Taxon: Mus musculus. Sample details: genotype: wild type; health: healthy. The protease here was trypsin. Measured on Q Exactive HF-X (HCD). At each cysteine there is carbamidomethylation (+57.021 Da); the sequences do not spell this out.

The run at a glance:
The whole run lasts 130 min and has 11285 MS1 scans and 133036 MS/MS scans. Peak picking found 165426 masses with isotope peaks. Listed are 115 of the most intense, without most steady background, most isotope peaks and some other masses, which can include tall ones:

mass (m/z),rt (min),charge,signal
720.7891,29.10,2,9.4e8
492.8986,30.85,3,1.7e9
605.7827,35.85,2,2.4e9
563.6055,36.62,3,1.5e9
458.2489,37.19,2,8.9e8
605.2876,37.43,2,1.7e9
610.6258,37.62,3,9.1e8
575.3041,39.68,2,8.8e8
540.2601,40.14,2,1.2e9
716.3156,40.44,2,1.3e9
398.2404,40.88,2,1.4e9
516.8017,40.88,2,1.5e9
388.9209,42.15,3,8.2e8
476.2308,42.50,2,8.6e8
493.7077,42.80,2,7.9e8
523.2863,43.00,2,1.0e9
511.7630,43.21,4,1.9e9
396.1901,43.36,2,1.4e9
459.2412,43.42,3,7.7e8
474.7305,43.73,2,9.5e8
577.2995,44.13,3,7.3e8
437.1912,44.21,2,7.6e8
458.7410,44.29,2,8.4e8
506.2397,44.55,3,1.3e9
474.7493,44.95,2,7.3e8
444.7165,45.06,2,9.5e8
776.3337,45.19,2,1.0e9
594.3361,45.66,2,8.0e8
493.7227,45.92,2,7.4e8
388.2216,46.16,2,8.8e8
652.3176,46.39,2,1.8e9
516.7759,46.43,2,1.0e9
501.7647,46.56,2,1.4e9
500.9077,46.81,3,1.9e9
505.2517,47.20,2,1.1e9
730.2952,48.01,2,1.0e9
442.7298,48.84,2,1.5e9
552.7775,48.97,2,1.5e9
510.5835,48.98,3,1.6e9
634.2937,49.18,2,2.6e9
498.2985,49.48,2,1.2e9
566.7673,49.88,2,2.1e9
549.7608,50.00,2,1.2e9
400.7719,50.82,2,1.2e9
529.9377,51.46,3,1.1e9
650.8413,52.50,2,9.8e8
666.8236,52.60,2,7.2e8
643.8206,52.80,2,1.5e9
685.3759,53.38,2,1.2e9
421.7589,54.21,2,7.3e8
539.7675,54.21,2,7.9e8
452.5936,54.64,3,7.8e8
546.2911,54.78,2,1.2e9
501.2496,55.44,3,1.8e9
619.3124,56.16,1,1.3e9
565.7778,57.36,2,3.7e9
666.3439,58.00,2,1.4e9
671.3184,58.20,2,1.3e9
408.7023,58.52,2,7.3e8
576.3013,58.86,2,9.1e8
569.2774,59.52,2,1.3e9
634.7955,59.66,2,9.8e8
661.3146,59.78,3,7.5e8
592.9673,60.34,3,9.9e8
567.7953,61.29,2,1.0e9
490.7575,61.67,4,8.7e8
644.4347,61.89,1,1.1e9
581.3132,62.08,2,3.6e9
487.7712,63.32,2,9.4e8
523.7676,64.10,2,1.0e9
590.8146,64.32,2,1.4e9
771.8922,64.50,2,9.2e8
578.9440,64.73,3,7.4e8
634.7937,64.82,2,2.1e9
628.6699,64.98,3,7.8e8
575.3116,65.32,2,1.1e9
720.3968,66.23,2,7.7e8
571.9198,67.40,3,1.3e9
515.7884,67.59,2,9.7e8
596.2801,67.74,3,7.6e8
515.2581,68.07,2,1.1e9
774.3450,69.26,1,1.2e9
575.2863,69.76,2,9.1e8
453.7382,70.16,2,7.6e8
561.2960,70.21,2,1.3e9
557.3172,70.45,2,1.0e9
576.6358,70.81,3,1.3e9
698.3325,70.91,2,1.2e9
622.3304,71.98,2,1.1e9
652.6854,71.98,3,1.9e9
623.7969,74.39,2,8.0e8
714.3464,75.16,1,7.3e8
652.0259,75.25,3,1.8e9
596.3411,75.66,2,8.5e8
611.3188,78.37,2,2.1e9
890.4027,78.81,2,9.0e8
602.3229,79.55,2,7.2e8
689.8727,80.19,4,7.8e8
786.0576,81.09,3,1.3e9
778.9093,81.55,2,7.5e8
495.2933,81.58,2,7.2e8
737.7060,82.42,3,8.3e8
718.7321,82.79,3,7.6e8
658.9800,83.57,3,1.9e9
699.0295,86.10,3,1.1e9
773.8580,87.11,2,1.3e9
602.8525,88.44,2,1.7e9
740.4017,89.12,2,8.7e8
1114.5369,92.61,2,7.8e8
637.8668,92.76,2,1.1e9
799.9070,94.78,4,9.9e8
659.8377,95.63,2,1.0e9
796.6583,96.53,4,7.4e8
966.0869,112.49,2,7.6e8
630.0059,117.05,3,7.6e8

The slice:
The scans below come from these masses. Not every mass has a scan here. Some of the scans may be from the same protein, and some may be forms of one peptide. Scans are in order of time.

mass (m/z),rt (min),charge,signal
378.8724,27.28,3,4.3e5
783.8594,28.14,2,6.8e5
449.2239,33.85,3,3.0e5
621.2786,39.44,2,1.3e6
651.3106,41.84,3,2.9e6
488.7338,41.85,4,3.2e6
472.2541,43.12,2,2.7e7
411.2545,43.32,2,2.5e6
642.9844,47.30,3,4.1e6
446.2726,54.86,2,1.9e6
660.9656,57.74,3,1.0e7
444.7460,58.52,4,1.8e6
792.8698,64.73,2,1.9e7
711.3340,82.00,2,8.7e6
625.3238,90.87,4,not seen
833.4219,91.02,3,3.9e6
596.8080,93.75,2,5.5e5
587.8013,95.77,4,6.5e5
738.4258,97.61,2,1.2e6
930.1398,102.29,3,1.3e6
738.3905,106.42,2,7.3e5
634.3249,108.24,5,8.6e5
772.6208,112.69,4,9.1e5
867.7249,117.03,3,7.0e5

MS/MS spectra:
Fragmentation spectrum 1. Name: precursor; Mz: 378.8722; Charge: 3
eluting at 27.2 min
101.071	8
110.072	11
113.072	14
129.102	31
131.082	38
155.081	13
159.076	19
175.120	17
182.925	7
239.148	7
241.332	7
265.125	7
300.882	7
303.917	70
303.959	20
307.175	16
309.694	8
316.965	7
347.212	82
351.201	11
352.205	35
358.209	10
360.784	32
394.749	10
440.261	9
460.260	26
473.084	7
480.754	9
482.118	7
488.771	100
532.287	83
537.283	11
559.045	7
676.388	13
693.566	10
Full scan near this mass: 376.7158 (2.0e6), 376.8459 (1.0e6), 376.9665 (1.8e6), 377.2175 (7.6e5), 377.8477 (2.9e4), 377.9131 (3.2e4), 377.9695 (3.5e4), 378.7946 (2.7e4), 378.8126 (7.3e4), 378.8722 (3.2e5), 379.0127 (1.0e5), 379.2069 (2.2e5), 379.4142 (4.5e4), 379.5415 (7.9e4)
Peptide: ASGPEPRPPAR
Confidence: 99%
Fragment assignments: 131.08 (a2), 155.08 (internal GP), 159.08 (b2), 175.12 (y1), 307.18 (y8 3+), 347.21 (y6 2+), 440.26 (y4), 460.26 (y8 2+), 480.75 (b10 2+), 488.77 (y9 2+), 532.29 (y10 2+), 676.39 (y6-NH3)

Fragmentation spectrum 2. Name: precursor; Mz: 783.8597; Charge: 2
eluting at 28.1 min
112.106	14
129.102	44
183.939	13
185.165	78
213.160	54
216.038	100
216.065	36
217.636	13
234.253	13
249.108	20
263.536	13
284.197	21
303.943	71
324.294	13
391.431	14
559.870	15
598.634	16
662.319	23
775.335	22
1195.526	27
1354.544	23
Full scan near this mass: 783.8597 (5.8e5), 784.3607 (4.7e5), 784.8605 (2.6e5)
Peptide: IVACDGKNTGSNTTE
Confidence: 60%
Fragment assignments: 185.17 (a2), 213.16 (b2), 249.11 (y2), 284.20 (b3), 775.34 (parent-NH3 2+), 1354.54 (y13)

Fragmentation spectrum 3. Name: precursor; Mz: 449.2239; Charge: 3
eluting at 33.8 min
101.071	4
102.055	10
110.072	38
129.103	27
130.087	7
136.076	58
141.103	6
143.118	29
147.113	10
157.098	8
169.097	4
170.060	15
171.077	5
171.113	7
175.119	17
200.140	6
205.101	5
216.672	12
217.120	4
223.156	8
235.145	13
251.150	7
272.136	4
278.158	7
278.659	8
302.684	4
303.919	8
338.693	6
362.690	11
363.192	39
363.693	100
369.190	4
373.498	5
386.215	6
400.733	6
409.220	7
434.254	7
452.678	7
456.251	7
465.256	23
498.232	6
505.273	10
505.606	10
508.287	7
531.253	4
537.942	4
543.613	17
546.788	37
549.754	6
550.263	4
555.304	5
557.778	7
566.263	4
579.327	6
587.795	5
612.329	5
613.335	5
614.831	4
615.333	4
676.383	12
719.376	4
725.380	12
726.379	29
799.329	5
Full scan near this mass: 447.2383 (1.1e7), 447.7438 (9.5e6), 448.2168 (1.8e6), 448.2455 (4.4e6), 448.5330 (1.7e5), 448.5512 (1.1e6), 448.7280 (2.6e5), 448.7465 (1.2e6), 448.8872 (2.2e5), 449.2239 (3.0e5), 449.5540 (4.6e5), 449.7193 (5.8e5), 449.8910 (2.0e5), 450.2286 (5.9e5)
Peptide: RDPEEDGLMKR
Confidence: 90%
Fragment assignments: 102.06 (Imm-E), 175.12 (y1), 272.14 (b2), 302.68 (y5 2+), 369.19 (b3), 434.25 (y3), 498.23 (b4), 799.33 (b7)

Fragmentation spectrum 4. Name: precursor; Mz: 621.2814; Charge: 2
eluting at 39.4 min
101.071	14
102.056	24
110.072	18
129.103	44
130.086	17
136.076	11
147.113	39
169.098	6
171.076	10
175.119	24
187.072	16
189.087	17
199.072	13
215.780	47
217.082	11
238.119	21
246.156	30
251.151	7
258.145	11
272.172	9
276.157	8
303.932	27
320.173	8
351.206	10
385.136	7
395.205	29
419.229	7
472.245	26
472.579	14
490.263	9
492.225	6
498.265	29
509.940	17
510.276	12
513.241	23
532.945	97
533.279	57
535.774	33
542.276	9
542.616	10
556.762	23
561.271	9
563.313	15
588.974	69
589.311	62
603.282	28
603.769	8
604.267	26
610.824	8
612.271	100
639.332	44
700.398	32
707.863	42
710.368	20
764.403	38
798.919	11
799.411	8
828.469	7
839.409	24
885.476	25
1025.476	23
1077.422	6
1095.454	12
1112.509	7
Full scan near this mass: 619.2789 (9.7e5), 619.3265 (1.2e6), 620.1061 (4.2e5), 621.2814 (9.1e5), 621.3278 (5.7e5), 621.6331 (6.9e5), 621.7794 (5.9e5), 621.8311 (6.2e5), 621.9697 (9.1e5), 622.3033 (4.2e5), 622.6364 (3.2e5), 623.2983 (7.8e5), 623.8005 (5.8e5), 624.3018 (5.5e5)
Peptide: ESGEEFRMEK
Confidence: 90%
Fragment assignments: 102.06 (a1), 129.10 (y1-H2O), 130.09 (y1-NH3), 147.11 (y1), 189.09 (a2), 199.07 (b2-H2O), 217.08 (b2), 258.15 (y2-H2O), 276.16 (y2), 385.14 (b4-H2O), 513.24 (y8 2+), 556.76 (y9 2+), 612.27 (parent-H2O 2+), 710.37 (y5), 839.41 (y6), 1025.48 (y8), 1095.45 (b9), 1112.51 (y9)
Further peaks fit a co-eluting peptide: LDQGGAPLAGTNK (2+), giving 419.23 (y4), 490.26 (y5), 700.40 (y7), 885.48 (y10)

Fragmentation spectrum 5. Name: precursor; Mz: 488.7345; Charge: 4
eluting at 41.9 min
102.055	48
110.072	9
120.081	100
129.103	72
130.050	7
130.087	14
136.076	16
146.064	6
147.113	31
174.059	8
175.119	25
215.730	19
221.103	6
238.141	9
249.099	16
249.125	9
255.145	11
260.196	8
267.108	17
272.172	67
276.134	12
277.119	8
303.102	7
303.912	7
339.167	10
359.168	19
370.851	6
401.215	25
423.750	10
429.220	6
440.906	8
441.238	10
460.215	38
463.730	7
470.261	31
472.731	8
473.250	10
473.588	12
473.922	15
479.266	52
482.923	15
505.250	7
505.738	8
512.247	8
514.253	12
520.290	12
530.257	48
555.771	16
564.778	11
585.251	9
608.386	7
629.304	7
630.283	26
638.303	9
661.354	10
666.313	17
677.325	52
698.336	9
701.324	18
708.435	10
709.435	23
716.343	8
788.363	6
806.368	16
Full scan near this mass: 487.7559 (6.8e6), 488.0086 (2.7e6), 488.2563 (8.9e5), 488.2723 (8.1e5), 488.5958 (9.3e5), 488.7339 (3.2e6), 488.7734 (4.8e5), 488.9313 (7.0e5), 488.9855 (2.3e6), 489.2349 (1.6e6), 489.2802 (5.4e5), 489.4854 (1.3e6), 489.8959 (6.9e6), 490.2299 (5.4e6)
Peptide: KVSHQGYGSTTEFEEPR
Confidence: 99%
Fragment assignments: 102.06 (Imm-E), 110.07 (Imm-H), 120.08 (Imm-F), 136.08 (Imm-Y), 175.12 (y1), 255.15 (y2-NH3), 272.17 (y2), 339.17 (y5 2+), 401.22 (y3), 429.22 (b8 2+), 463.73 (b9-H2O 2+), 472.73 (b9 2+), 512.25 (y4-H2O), 514.25 (b10-H2O 2+), 530.26 (y4), 564.78 (b11-H2O 2+), 638.30 (b12 2+), 677.33 (y5), 788.36 (y6-H2O), 806.37 (y6)

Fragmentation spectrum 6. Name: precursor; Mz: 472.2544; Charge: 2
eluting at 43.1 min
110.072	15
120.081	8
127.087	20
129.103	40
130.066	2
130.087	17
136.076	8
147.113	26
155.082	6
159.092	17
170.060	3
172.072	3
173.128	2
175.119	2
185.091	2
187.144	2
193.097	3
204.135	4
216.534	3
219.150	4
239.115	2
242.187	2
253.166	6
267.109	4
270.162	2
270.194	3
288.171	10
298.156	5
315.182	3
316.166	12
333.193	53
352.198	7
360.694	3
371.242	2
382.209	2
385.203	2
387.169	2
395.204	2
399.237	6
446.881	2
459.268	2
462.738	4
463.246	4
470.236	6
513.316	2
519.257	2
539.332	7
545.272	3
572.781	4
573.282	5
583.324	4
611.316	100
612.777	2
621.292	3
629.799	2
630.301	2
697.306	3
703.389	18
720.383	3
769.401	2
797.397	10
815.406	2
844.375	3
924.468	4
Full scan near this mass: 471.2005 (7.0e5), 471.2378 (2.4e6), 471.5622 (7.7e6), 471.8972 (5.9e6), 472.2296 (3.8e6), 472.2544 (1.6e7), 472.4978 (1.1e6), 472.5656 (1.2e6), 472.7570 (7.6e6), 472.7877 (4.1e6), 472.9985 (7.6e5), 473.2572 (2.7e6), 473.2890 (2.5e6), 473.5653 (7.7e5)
Peptide: LREPDWK
Confidence: 98%
Fragment assignments: 129.10 (y1-H2O), 130.09 (y1-NH3), 147.11 (y1), 159.09 (Imm-W), 253.17 (b2-NH3), 270.19 (b2), 315.18 (y2-H2O), 316.17 (y2-NH3), 333.19 (y2), 371.24 (a3), 382.21 (b3-NH3), 399.24 (b3), 463.25 (parent-H2O 2+), 545.27 (y4), 611.32 (b5), 769.40 (a6), 797.40 (b6)
Further peaks fit a co-eluting peptide: GPNGYGFHLHGEK (3+), giving 155.08 (b2), 470.24 (y4), 583.32 (y5), 720.38 (y6), 924.47 (y8)

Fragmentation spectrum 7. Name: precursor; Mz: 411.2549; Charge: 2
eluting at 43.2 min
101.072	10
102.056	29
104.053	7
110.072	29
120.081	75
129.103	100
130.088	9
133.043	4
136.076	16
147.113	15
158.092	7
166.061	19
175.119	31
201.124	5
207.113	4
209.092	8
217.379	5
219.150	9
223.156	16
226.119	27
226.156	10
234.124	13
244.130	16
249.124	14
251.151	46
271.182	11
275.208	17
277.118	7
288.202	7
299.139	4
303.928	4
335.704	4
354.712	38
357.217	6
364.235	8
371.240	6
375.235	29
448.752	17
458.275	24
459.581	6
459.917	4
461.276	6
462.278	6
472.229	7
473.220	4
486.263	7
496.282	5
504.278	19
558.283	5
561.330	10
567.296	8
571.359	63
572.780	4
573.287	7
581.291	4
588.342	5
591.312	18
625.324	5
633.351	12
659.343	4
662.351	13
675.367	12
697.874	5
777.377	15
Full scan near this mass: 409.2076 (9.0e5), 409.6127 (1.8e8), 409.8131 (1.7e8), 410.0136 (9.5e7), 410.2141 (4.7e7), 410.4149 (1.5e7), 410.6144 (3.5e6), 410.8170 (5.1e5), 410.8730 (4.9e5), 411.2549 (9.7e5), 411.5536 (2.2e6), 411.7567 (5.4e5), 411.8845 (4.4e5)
Peptide: LHLSPVR
Confidence: 98%
Fragment assignments: 110.07 (Imm-H), 158.09 (y1-NH3), 175.12 (y1), 223.16 (a2), 251.15 (b2), 354.71 (y6 2+), 364.24 (b3), 371.24 (y3), 458.28 (y4), 571.36 (y5)

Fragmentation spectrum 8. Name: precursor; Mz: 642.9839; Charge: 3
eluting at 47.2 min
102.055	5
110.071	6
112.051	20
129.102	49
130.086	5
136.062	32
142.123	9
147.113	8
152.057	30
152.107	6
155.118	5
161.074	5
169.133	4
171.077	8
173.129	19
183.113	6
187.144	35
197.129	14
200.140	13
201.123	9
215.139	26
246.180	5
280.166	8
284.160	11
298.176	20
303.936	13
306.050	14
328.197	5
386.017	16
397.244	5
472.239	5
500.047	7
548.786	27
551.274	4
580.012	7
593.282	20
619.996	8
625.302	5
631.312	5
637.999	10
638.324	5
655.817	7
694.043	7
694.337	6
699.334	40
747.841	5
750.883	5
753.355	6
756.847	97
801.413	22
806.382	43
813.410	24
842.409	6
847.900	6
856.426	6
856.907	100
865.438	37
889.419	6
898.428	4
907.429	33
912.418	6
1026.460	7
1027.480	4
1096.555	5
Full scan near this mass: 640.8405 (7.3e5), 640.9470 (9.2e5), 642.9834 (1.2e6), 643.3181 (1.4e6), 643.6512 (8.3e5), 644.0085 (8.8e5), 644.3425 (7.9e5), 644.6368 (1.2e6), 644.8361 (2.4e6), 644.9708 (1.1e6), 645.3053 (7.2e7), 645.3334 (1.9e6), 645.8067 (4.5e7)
Peptide: LTTVDSQRPGGMTSTYGR
Confidence: 90%
Fragment assignments: 173.13 (internal TV-CO), 183.11 (internal TV-H2O), 187.14 (a2), 197.13 (b2-H2O), 201.12 (internal TV), 215.14 (b2), 298.18 (b3-H2O), 397.24 (b4-H2O), 655.82 (y12 2+), 699.33 (y13 2+), 747.84 (y14-H2O 2+), 756.85 (y14 2+), 806.38 (y15 2+), 847.90 (y16-H2O 2+), 856.91 (y16 2+), 898.43 (y17-H2O 2+), 907.43 (y17 2+), 1026.46 (y10)

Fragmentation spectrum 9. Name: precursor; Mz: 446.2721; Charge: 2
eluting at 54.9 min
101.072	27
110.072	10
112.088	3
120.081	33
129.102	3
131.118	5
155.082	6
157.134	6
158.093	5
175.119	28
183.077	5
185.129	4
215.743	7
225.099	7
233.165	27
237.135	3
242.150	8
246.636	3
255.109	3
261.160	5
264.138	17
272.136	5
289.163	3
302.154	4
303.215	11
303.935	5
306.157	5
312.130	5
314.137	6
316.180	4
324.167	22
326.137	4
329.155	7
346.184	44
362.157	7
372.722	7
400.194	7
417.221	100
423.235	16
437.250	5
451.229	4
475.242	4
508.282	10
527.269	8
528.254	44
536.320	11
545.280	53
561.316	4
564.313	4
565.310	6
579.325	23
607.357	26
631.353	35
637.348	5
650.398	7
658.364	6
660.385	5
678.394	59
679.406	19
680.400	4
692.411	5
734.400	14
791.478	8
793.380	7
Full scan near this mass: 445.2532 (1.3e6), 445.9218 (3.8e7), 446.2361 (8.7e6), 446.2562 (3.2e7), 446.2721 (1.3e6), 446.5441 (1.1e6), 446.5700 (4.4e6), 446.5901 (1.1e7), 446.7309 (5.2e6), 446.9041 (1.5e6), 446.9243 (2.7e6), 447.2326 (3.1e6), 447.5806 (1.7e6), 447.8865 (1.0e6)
Peptide: KALKEFR
Confidence: 25%
Fragment assignments: 112.09 (Imm-R-NH3), 120.08 (Imm-F), 158.09 (y1-NH3), 175.12 (y1), 451.23 (y3), 561.32 (y4-H2O), 579.33 (y4), 692.41 (y5)
Further peaks fit a co-eluting peptide: VSHVLAALQAGNR (3+), giving 289.16 (y2), 324.17 (b3), 346.18 (y3), 417.22 (y4), 423.24 (b4), 536.32 (b5), 545.28 (y5), 607.36 (b6), 658.36 (y6), 678.39 (b7), 791.48 (b8)

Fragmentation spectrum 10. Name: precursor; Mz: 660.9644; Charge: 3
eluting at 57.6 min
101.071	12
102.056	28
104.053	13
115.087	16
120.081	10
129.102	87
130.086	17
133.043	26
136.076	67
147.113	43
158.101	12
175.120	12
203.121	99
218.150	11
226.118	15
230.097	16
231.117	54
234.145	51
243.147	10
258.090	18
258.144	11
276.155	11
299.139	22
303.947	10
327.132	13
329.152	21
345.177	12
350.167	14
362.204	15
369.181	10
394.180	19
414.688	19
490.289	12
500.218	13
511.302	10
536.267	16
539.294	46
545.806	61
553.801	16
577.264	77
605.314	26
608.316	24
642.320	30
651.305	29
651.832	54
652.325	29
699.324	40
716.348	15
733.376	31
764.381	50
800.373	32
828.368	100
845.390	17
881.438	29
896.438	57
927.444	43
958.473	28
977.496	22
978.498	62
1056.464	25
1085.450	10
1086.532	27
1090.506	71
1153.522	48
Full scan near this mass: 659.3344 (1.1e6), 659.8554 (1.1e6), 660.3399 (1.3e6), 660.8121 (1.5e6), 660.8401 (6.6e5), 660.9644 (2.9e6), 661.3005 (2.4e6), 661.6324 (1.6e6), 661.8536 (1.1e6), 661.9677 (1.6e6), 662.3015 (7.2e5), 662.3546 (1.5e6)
Peptide: DGRPLCEPCYQDTLEK
Confidence: 99%
Fragment assignments: 101.07 (Imm-Q), 102.06 (Imm-E), 129.10 (y1-H2O), 130.09 (y1-NH3), 133.04 (Imm-C(cam)), 136.08 (Imm-Y), 147.11 (y1), 258.14 (y2-H2O), 276.16 (y2), 350.17 (b6 2+), 414.69 (b7 2+), 490.29 (y4), 500.22 (internal PLCE), 511.30 (a5), 539.29 (b5), 577.26 (y9 2+), 605.31 (y5), 699.32 (b6), 716.35 (y6-NH3), 733.38 (y6), 800.37 (a7), 828.37 (b7), 896.44 (y7), 1056.46 (y8), 1085.45 (b9), 1153.52 (y9)

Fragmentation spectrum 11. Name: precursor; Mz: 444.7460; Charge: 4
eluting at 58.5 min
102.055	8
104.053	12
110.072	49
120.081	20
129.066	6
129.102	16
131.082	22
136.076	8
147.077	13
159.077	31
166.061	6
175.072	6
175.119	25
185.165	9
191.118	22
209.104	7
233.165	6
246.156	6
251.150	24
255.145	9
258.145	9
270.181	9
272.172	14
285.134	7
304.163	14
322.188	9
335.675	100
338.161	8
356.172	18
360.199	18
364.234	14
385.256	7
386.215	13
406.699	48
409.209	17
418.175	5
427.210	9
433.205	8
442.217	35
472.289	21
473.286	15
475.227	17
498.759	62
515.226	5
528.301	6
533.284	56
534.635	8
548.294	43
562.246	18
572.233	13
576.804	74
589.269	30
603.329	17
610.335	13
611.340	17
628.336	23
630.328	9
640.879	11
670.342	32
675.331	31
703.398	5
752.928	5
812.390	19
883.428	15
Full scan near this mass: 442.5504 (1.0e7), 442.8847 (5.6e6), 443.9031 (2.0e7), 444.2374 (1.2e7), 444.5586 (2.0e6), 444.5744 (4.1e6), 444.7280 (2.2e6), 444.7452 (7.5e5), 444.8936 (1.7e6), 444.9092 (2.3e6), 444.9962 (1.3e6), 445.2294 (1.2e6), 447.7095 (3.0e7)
Peptide: VFFRAGVLAHLEEER via the M+3 peak
Confidence: 99%
Fragment assignments: 102.06 (Imm-E), 110.07 (Imm-H), 120.08 (Imm-F), 129.07 (internal AG), 175.12 (y1), 209.10 (internal AH), 251.15 (internal HL), 270.18 (internal GVL), 304.16 (y2), 322.19 (internal LAH), 406.70 (y6 2+), 433.21 (y3), 442.22 (y7 2+), 498.76 (y8 2+), 533.28 (b4-NH3), 548.29 (y9 2+), 562.25 (y4), 576.80 (y10 2+), 675.33 (y5), 812.39 (y6), 883.43 (y7)

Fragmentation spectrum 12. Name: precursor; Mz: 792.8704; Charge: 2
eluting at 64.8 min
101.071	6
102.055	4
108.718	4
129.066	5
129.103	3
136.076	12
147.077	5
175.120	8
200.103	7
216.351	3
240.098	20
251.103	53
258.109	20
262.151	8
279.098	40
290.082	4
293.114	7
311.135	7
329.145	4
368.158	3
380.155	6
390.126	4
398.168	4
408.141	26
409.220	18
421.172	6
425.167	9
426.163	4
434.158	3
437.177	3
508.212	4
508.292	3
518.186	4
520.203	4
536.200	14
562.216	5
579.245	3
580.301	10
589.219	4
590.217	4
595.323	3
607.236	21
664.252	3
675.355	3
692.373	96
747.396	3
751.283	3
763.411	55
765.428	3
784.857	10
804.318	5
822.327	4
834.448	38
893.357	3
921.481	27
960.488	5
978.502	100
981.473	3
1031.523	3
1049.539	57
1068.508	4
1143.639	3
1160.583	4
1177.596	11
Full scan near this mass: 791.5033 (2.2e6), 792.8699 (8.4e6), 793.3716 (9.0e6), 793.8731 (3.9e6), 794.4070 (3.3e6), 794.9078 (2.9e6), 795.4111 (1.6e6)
Peptide: DYEQAGSAAPSVFSR
Confidence: 99%
Fragment assignments: 101.07 (Imm-Q), 102.06 (Imm-E), 129.07 (internal AG), 136.08 (Imm-Y), 175.12 (y1), 200.10 (internal QA), 240.10 (internal EQ-H2O), 251.10 (a2), 258.11 (internal EQ), 262.15 (y2), 279.10 (b2), 293.11 (internal YE), 311.14 (internal EQA-H2O), 329.15 (internal EQA), 390.13 (b3-H2O), 408.14 (b3), 409.22 (y3), 421.17 (internal YEQ), 508.29 (y4), 518.19 (b4-H2O), 536.20 (b4), 579.25 (a5), 580.30 (y12-H2O 2+), 595.32 (y5), 607.24 (b5), 664.25 (b6), 692.37 (y6), 751.28 (b7), 763.41 (y7), 804.32 (b8-H2O), 822.33 (b8), 834.45 (y8), 893.36 (b9), 921.48 (y9), 960.49 (y10-H2O), 978.50 (y10), 1031.52 (y11-H2O), 1049.54 (y11), 1177.60 (y12)

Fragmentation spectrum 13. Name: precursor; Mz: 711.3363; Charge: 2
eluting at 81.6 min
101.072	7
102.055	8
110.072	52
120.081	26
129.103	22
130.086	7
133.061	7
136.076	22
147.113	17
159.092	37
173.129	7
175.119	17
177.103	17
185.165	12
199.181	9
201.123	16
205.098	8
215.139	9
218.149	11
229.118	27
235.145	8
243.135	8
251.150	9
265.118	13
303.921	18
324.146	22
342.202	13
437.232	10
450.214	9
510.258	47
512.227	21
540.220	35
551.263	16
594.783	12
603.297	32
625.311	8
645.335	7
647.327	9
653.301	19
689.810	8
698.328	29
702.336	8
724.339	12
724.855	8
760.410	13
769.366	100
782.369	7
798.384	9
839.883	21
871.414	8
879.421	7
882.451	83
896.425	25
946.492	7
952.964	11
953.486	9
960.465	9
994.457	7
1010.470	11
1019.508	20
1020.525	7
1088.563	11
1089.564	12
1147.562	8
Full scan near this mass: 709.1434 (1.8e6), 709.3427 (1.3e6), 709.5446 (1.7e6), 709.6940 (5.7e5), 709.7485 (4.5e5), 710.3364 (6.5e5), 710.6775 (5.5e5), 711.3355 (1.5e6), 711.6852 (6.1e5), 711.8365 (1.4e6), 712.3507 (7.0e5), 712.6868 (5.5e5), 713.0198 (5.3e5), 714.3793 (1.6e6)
Peptide: TDWHLAFTGMSR
Confidence: 99%
Fragment assignments: 110.07 (Imm-H), 120.08 (Imm-F), 159.09 (Imm-W), 175.12 (y1), 251.15 (internal HL), 324.15 (internal WH), 437.23 (internal WHL), 450.21 (y4), 510.26 (y9 2+), 512.23 (a4), 540.22 (b4), 551.26 (y5), 594.78 (y10-NH3 2+), 603.30 (y10 2+), 625.31 (a5), 653.30 (b5), 698.33 (y6), 702.34 (parent-H2O 2+), 724.34 (b6), 769.37 (y7), 871.41 (b7), 882.45 (y8), 1019.51 (y9)

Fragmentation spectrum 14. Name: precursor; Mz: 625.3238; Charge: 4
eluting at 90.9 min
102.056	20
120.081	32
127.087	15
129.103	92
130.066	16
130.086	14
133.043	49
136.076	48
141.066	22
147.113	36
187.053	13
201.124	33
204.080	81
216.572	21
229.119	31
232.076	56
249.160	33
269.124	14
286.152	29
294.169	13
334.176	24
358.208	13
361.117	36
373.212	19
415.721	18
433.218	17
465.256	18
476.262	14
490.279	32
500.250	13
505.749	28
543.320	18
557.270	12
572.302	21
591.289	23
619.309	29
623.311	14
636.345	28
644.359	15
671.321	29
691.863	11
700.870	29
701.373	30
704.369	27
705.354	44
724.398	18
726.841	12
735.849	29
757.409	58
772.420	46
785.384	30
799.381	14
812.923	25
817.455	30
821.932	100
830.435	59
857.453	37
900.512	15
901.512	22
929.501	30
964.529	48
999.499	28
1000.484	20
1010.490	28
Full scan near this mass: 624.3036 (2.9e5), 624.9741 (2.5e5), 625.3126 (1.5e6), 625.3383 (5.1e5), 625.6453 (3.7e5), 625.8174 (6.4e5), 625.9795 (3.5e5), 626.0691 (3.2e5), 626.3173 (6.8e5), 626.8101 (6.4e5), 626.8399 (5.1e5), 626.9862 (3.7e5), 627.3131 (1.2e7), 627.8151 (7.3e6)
Peptide: GRLYPWGVVEVENPEHNDFLK
Confidence: 90%
Fragment assignments: 102.06 (Imm-E), 120.08 (Imm-F), 129.10 (y1-H2O), 130.09 (y1-NH3), 136.08 (Imm-Y), 147.11 (y1), 294.17 (b5 2+), 415.72 (b7 2+), 465.26 (b8 2+), 490.28 (b4), 500.25 (y8 2+), 557.27 (y9 2+), 619.31 (y5-NH3), 636.35 (y5), 671.32 (y11 2+), 726.84 (y12-H2O 2+), 735.85 (y12 2+), 785.38 (y13 2+), 830.44 (b7), 901.51 (a8), 929.50 (b8), 999.50 (y8)

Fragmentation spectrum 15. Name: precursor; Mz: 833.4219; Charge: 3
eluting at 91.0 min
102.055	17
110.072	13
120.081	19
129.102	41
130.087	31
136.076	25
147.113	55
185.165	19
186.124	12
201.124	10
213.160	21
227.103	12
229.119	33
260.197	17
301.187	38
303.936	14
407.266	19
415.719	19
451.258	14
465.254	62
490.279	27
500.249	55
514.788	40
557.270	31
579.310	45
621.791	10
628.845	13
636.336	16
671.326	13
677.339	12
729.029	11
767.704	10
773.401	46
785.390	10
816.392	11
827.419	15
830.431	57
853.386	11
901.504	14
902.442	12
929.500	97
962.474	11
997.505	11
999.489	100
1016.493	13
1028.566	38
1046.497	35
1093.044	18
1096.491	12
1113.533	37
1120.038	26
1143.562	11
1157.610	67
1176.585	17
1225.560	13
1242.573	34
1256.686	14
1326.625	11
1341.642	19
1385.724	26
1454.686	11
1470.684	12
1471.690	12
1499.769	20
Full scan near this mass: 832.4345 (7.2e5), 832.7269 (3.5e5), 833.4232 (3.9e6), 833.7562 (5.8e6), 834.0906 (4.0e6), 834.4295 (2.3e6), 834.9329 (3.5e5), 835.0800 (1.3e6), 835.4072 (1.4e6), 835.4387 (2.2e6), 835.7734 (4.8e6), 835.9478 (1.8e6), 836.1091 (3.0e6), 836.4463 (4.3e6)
Same neutral mass as scan 14, in a different charge state and at about the same time. The peaks in common include scan 14's b8, b8 2+, y1, y5, y8, y8 2+, y9 2+ and y11 2+.
Peptide: GRLYPWGVVEVENPEHNDFLK
Confidence: 99%
Fragment assignments: 102.06 (Imm-E), 110.07 (Imm-H), 120.08 (Imm-F), 129.10 (y1-H2O), 130.09 (y1-NH3), 136.08 (Imm-Y), 147.11 (y1), 201.12 (internal VE-CO), 227.10 (internal PE), 229.12 (internal VE), 260.20 (y2), 407.27 (y3), 415.72 (b7 2+), 465.25 (b8 2+), 490.28 (b4), 500.25 (y8 2+), 514.79 (b9 2+), 557.27 (y9 2+), 579.31 (b10 2+), 621.79 (y10 2+), 628.85 (b11 2+), 636.34 (y5), 671.33 (y11 2+), 827.42 (parent-H2O 3+), 830.43 (b7), 901.50 (a8), 902.44 (y7), 929.50 (b8), 999.49 (y8), 1028.57 (b9), 1046.50 (b18 2+), 1113.53 (y9), 1120.04 (b19 2+), 1157.61 (b10), 1176.59 (b20 2+), 1225.56 (y10-NH3), 1242.57 (y10), 1256.69 (b11), 1341.64 (y11), 1385.72 (b12), 1470.68 (y12), 1471.69 (y12 M+1), 1499.77 (b13)

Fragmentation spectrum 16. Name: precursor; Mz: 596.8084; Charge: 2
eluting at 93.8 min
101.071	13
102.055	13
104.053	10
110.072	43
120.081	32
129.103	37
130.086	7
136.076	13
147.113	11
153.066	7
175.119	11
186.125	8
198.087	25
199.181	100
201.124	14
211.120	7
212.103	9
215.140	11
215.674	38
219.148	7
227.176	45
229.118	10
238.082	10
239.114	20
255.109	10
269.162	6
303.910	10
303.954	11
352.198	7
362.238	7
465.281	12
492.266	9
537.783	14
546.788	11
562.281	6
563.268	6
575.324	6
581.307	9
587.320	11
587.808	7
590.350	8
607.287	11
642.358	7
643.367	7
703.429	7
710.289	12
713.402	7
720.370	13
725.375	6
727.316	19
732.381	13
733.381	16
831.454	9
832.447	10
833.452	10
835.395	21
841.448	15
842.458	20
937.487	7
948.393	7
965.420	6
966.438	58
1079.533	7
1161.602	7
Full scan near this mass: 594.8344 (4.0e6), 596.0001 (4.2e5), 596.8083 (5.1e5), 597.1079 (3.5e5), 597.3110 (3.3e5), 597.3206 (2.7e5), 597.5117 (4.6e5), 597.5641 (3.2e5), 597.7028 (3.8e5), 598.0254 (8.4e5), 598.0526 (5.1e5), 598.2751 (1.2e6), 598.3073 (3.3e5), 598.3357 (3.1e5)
Peptide: LLMDLDVSMR
Confidence: 99%
Fragment assignments: 104.05 (Imm-M), 175.12 (y1), 199.18 (a2), 227.18 (b2), 492.27 (y4), 587.81 (parent-H2O 2+), 607.29 (y5), 720.37 (y6), 835.40 (y7), 966.44 (y8), 1079.53 (y9)

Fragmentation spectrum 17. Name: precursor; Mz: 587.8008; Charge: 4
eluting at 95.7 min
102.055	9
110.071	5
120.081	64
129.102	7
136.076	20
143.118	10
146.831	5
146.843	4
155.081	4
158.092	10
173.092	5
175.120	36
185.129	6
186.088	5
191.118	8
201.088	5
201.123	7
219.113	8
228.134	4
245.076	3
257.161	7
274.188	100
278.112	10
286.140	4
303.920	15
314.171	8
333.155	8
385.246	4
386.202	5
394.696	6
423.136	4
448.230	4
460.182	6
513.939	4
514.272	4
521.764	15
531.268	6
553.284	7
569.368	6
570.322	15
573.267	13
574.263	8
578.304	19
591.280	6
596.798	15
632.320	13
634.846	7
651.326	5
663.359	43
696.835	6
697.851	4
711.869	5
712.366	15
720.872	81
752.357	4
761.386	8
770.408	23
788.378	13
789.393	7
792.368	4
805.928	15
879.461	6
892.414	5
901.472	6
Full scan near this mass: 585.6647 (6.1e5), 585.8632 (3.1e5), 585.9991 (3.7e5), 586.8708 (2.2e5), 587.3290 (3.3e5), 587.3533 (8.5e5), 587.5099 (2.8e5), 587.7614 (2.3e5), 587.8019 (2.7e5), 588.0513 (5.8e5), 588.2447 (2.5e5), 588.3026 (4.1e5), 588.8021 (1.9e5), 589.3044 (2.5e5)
Peptide: EAYNLFAVN(deam)GILFNHESPRR
Confidence: 99%
Fragment assignments: 102.06 (a1), 110.07 (Imm-H), 120.08 (Imm-F), 136.08 (Imm-Y), 158.09 (y1-NH3), 173.09 (a2), 175.12 (y1), 191.12 (internal FA-CO), 201.09 (b2), 219.11 (internal FA), 228.13 (internal NL), 278.11 (internal YN), 286.14 (internal AVN(deam)), 448.23 (y7 2+), 460.18 (b4-H2O), 513.94 (y13 3+), 514.27 (y13 3+ M+1), 521.76 (y8 2+), 573.27 (b5-H2O), 578.30 (y9 2+), 591.28 (b5), 634.85 (y10 2+), 663.36 (y11 2+), 711.87 (y12-H2O 2+), 712.37 (y12-NH3 2+), 720.87 (y12 2+), 770.41 (y13 2+), 805.93 (y14 2+), 879.46 (y15 2+)

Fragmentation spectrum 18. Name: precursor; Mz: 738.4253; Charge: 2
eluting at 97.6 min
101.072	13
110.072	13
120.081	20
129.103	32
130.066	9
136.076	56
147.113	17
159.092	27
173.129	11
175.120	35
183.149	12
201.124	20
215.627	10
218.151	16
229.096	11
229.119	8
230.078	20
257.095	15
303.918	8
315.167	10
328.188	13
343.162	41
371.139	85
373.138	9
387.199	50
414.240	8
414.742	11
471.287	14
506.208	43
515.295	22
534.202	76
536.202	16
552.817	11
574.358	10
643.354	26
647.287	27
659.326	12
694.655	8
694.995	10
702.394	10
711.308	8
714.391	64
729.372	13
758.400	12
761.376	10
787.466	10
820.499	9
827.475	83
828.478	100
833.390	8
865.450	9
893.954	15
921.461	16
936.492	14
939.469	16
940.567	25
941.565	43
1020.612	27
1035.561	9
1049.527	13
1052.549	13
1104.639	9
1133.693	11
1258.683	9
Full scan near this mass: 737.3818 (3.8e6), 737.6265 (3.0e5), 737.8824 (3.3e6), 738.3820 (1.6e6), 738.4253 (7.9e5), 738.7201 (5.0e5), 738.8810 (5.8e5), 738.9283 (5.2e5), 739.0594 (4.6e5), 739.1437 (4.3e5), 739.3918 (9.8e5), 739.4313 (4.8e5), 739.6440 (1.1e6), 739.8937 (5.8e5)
Peptide: NDLISIKDIFVAK
Confidence: 90%
Fragment assignments: 120.08 (Imm-F), 129.10 (y1-H2O), 147.11 (y1), 201.12 (y2-NH3), 218.15 (y2), 230.08 (b2), 315.17 (a3), 343.16 (b3), 820.50 (y7), 1020.61 (y9), 1133.69 (y10)

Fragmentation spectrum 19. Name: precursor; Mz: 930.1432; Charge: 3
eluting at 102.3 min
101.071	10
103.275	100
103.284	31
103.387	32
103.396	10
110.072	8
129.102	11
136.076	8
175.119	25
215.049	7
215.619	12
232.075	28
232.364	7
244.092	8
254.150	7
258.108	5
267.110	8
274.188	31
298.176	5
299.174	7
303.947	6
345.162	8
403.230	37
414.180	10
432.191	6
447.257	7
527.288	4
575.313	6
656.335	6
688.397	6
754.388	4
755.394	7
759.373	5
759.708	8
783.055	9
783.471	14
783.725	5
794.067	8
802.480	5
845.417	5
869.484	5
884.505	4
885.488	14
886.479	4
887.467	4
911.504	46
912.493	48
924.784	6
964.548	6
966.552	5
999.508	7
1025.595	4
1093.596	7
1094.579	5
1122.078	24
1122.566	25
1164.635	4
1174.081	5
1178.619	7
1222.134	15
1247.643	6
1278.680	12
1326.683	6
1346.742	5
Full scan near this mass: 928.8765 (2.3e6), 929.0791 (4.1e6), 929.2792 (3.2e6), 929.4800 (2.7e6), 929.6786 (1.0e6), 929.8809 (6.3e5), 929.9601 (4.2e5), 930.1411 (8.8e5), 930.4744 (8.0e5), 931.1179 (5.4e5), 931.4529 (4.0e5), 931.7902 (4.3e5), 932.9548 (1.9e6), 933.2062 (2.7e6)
Peptide: ACISIGNQNFEVKADDLEPIVELGR via the M+1 peak
Confidence: 90%
Fragment assignments: 101.07 (Imm-Q), 175.12 (y1), 232.08 (b2), 345.16 (b3), 414.18 (b4-H2O), 432.19 (b4), 783.47 (y7), 1025.60 (y9), 1122.08 (y20 2+), 1178.62 (y21 2+), 1222.13 (y22 2+), 1278.68 (y23 2+), 1326.68 (y12)

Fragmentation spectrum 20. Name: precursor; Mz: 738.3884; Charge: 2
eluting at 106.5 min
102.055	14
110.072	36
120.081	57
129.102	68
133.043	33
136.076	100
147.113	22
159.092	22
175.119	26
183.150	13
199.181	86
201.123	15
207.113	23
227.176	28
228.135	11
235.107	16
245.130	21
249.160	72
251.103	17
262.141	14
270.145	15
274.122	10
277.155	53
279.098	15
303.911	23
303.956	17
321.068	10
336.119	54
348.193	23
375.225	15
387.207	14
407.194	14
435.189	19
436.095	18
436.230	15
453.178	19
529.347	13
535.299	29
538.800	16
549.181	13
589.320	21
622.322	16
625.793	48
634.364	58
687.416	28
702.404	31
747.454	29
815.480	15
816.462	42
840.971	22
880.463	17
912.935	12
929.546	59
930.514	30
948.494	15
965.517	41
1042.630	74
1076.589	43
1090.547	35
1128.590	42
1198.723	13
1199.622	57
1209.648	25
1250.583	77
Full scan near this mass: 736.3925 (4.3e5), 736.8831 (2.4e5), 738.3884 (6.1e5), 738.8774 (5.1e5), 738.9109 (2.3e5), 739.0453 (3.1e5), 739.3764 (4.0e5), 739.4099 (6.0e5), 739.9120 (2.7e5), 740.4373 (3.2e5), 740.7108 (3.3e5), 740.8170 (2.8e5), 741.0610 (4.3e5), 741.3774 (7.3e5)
Peptide: LYAYW(diox)IVVNFR
Confidence: 90%
Fragment assignments: 120.08 (Imm-F), 136.08 (Imm-Y), 159.09 (Imm-W), 175.12 (y1), 249.16 (a2), 277.16 (b2), 348.19 (b3), 436.23 (y3), 453.18 (internal AYW(diox)), 535.30 (y4), 634.36 (y5), 747.45 (y6), 948.49 (y7-NH3), 965.52 (y7), 1128.59 (y8), 1199.62 (y9)

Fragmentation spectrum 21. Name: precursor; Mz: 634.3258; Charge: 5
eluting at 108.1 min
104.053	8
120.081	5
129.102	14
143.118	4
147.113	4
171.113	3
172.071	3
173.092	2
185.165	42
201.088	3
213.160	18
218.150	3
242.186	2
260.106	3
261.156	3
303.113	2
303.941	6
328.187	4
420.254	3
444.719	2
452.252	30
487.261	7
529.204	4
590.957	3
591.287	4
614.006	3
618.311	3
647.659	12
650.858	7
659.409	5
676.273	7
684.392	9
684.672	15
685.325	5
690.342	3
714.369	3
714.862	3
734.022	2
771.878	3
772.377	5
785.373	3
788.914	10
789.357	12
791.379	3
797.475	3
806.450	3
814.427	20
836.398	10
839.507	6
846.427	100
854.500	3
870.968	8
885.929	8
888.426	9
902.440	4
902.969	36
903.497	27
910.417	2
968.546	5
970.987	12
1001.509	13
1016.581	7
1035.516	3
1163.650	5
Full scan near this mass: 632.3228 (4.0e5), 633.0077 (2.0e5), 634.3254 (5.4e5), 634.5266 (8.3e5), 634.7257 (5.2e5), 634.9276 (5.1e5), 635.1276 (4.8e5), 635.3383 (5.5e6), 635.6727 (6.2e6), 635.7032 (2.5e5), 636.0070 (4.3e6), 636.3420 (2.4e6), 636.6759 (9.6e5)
Peptide: unassigned

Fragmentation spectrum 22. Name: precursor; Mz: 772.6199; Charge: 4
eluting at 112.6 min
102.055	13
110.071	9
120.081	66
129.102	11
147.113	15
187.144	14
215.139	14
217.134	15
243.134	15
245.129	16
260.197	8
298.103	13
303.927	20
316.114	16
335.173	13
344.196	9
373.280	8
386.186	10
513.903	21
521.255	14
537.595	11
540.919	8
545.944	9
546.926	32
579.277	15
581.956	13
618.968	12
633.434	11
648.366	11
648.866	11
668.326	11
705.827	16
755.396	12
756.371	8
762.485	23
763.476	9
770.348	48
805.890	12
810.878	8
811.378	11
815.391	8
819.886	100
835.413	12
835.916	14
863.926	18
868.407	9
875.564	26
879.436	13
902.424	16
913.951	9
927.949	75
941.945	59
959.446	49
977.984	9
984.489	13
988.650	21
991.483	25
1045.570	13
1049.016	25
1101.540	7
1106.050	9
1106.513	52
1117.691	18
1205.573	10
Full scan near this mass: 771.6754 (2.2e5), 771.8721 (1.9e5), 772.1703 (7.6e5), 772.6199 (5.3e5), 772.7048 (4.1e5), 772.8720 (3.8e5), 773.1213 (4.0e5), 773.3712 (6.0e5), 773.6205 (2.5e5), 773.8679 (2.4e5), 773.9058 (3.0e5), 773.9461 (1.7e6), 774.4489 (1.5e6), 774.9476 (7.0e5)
Peptide: DVRPPHVNADHGDEVPFVFGSFFWGMK
Confidence: 99%
Fragment assignments: 102.06 (Imm-E), 110.07 (Imm-H), 120.08 (Imm-F), 129.10 (y1-H2O), 147.11 (y1), 217.13 (internal PF-CO), 245.13 (internal PF), 335.17 (y3), 344.20 (internal VPF), 513.90 (b14 3+), 521.26 (y4), 546.93 (b15 3+), 579.28 (b16 3+), 668.33 (y5), 705.83 (b13 2+), 770.35 (b14 2+), 810.88 (b15-H2O 2+), 811.38 (b15-NH3 2+), 815.39 (y6), 819.89 (b15 2+), 868.41 (b16 2+), 902.42 (y7), 941.95 (b17 2+), 959.45 (y8), 991.48 (b18 2+), 1101.54 (b10), 1106.51 (y9), 1205.57 (y10)

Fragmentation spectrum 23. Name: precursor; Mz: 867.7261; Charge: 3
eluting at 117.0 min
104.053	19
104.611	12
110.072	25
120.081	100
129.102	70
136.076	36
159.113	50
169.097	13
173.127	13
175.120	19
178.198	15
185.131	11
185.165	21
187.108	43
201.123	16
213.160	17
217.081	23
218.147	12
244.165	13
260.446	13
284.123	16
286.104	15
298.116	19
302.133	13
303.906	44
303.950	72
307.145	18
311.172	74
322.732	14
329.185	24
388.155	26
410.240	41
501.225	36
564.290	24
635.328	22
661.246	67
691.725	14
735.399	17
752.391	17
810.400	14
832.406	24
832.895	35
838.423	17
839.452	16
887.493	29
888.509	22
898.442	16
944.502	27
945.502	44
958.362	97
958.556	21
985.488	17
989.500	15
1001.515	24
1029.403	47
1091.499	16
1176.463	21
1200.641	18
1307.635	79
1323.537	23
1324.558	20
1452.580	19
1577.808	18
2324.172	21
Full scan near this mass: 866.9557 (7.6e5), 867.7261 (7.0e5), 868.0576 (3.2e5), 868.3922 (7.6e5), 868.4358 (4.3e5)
Peptide: unidentified

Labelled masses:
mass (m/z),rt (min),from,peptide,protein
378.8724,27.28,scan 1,ASGPEPRPPAR,Bsdc1
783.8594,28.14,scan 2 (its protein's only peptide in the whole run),IVACDGKNTGSNTTE (uncertain),"Gtf2a2, if the peptide is right (rests on one peptide)"
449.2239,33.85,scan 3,RDPEEDGLMKR,Stag2
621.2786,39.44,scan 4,ESGEEFRMEK,Lrpap1
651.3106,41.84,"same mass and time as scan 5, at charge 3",KVSHQGYGSTTEFEEPR,Lrpap1
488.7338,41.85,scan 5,KVSHQGYGSTTEFEEPR,Lrpap1
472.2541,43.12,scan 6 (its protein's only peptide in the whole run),LREPDWK,Smtn (rests on one peptide)
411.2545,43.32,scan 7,LHLSPVR,Lrpap1
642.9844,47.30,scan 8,LTTVDSQRPGGMTSTYGR,Supt5h
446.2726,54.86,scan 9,KALKEFR (only a guess),-
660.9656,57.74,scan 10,DGRPLCEPCYQDTLEK,Fblim1
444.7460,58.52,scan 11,VFFRAGVLAHLEEER via the M+3 peak,Myh9
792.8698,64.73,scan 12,DYEQAGSAAPSVFSR,Mustn1
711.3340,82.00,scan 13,TDWHLAFTGMSR,Prrc1
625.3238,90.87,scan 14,GRLYPWGVVEVENPEHNDFLK,Septin2
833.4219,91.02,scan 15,GRLYPWGVVEVENPEHNDFLK,Septin2
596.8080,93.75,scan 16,LLMDLDVSMR,Map2k6
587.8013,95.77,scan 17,EAYNLFAVN(deam)GILFNHESPRR,Gmds
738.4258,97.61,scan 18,NDLISIKDIFVAK,Fam114a1
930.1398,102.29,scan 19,ACISIGNQNFEVKADDLEPIVELGR via the M+1 peak,Map2k6
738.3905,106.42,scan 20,LYAYW(diox)IVVNFR,Gmds
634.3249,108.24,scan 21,unlabelled,-
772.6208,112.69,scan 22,DVRPPHVNADHGDEVPFVFGSFFWGMK,Ces2g
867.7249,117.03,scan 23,unlabelled,-

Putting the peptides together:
- Scans 4, 5 and 7: 3 peptides of Alpha-2-macroglobulin receptor-associated protein (Lrpap1, P55302). These scans cover residues 52-61, 72-78 and 243-259 of its 360 residues.
- Scans 16 and 19: 2 peptides of Dual specificity mitogen-activated protein kinase kinase 6 (Map2k6, P70236). These scans cover residues 37-61 and 96-105 of its 334 residues.
- Scans 17 and 20: 2 peptides of GDP-mannose 4,6 dehydratase (Gmds, Q8K0C9). These scans cover residues 184-214 of its 372 residues.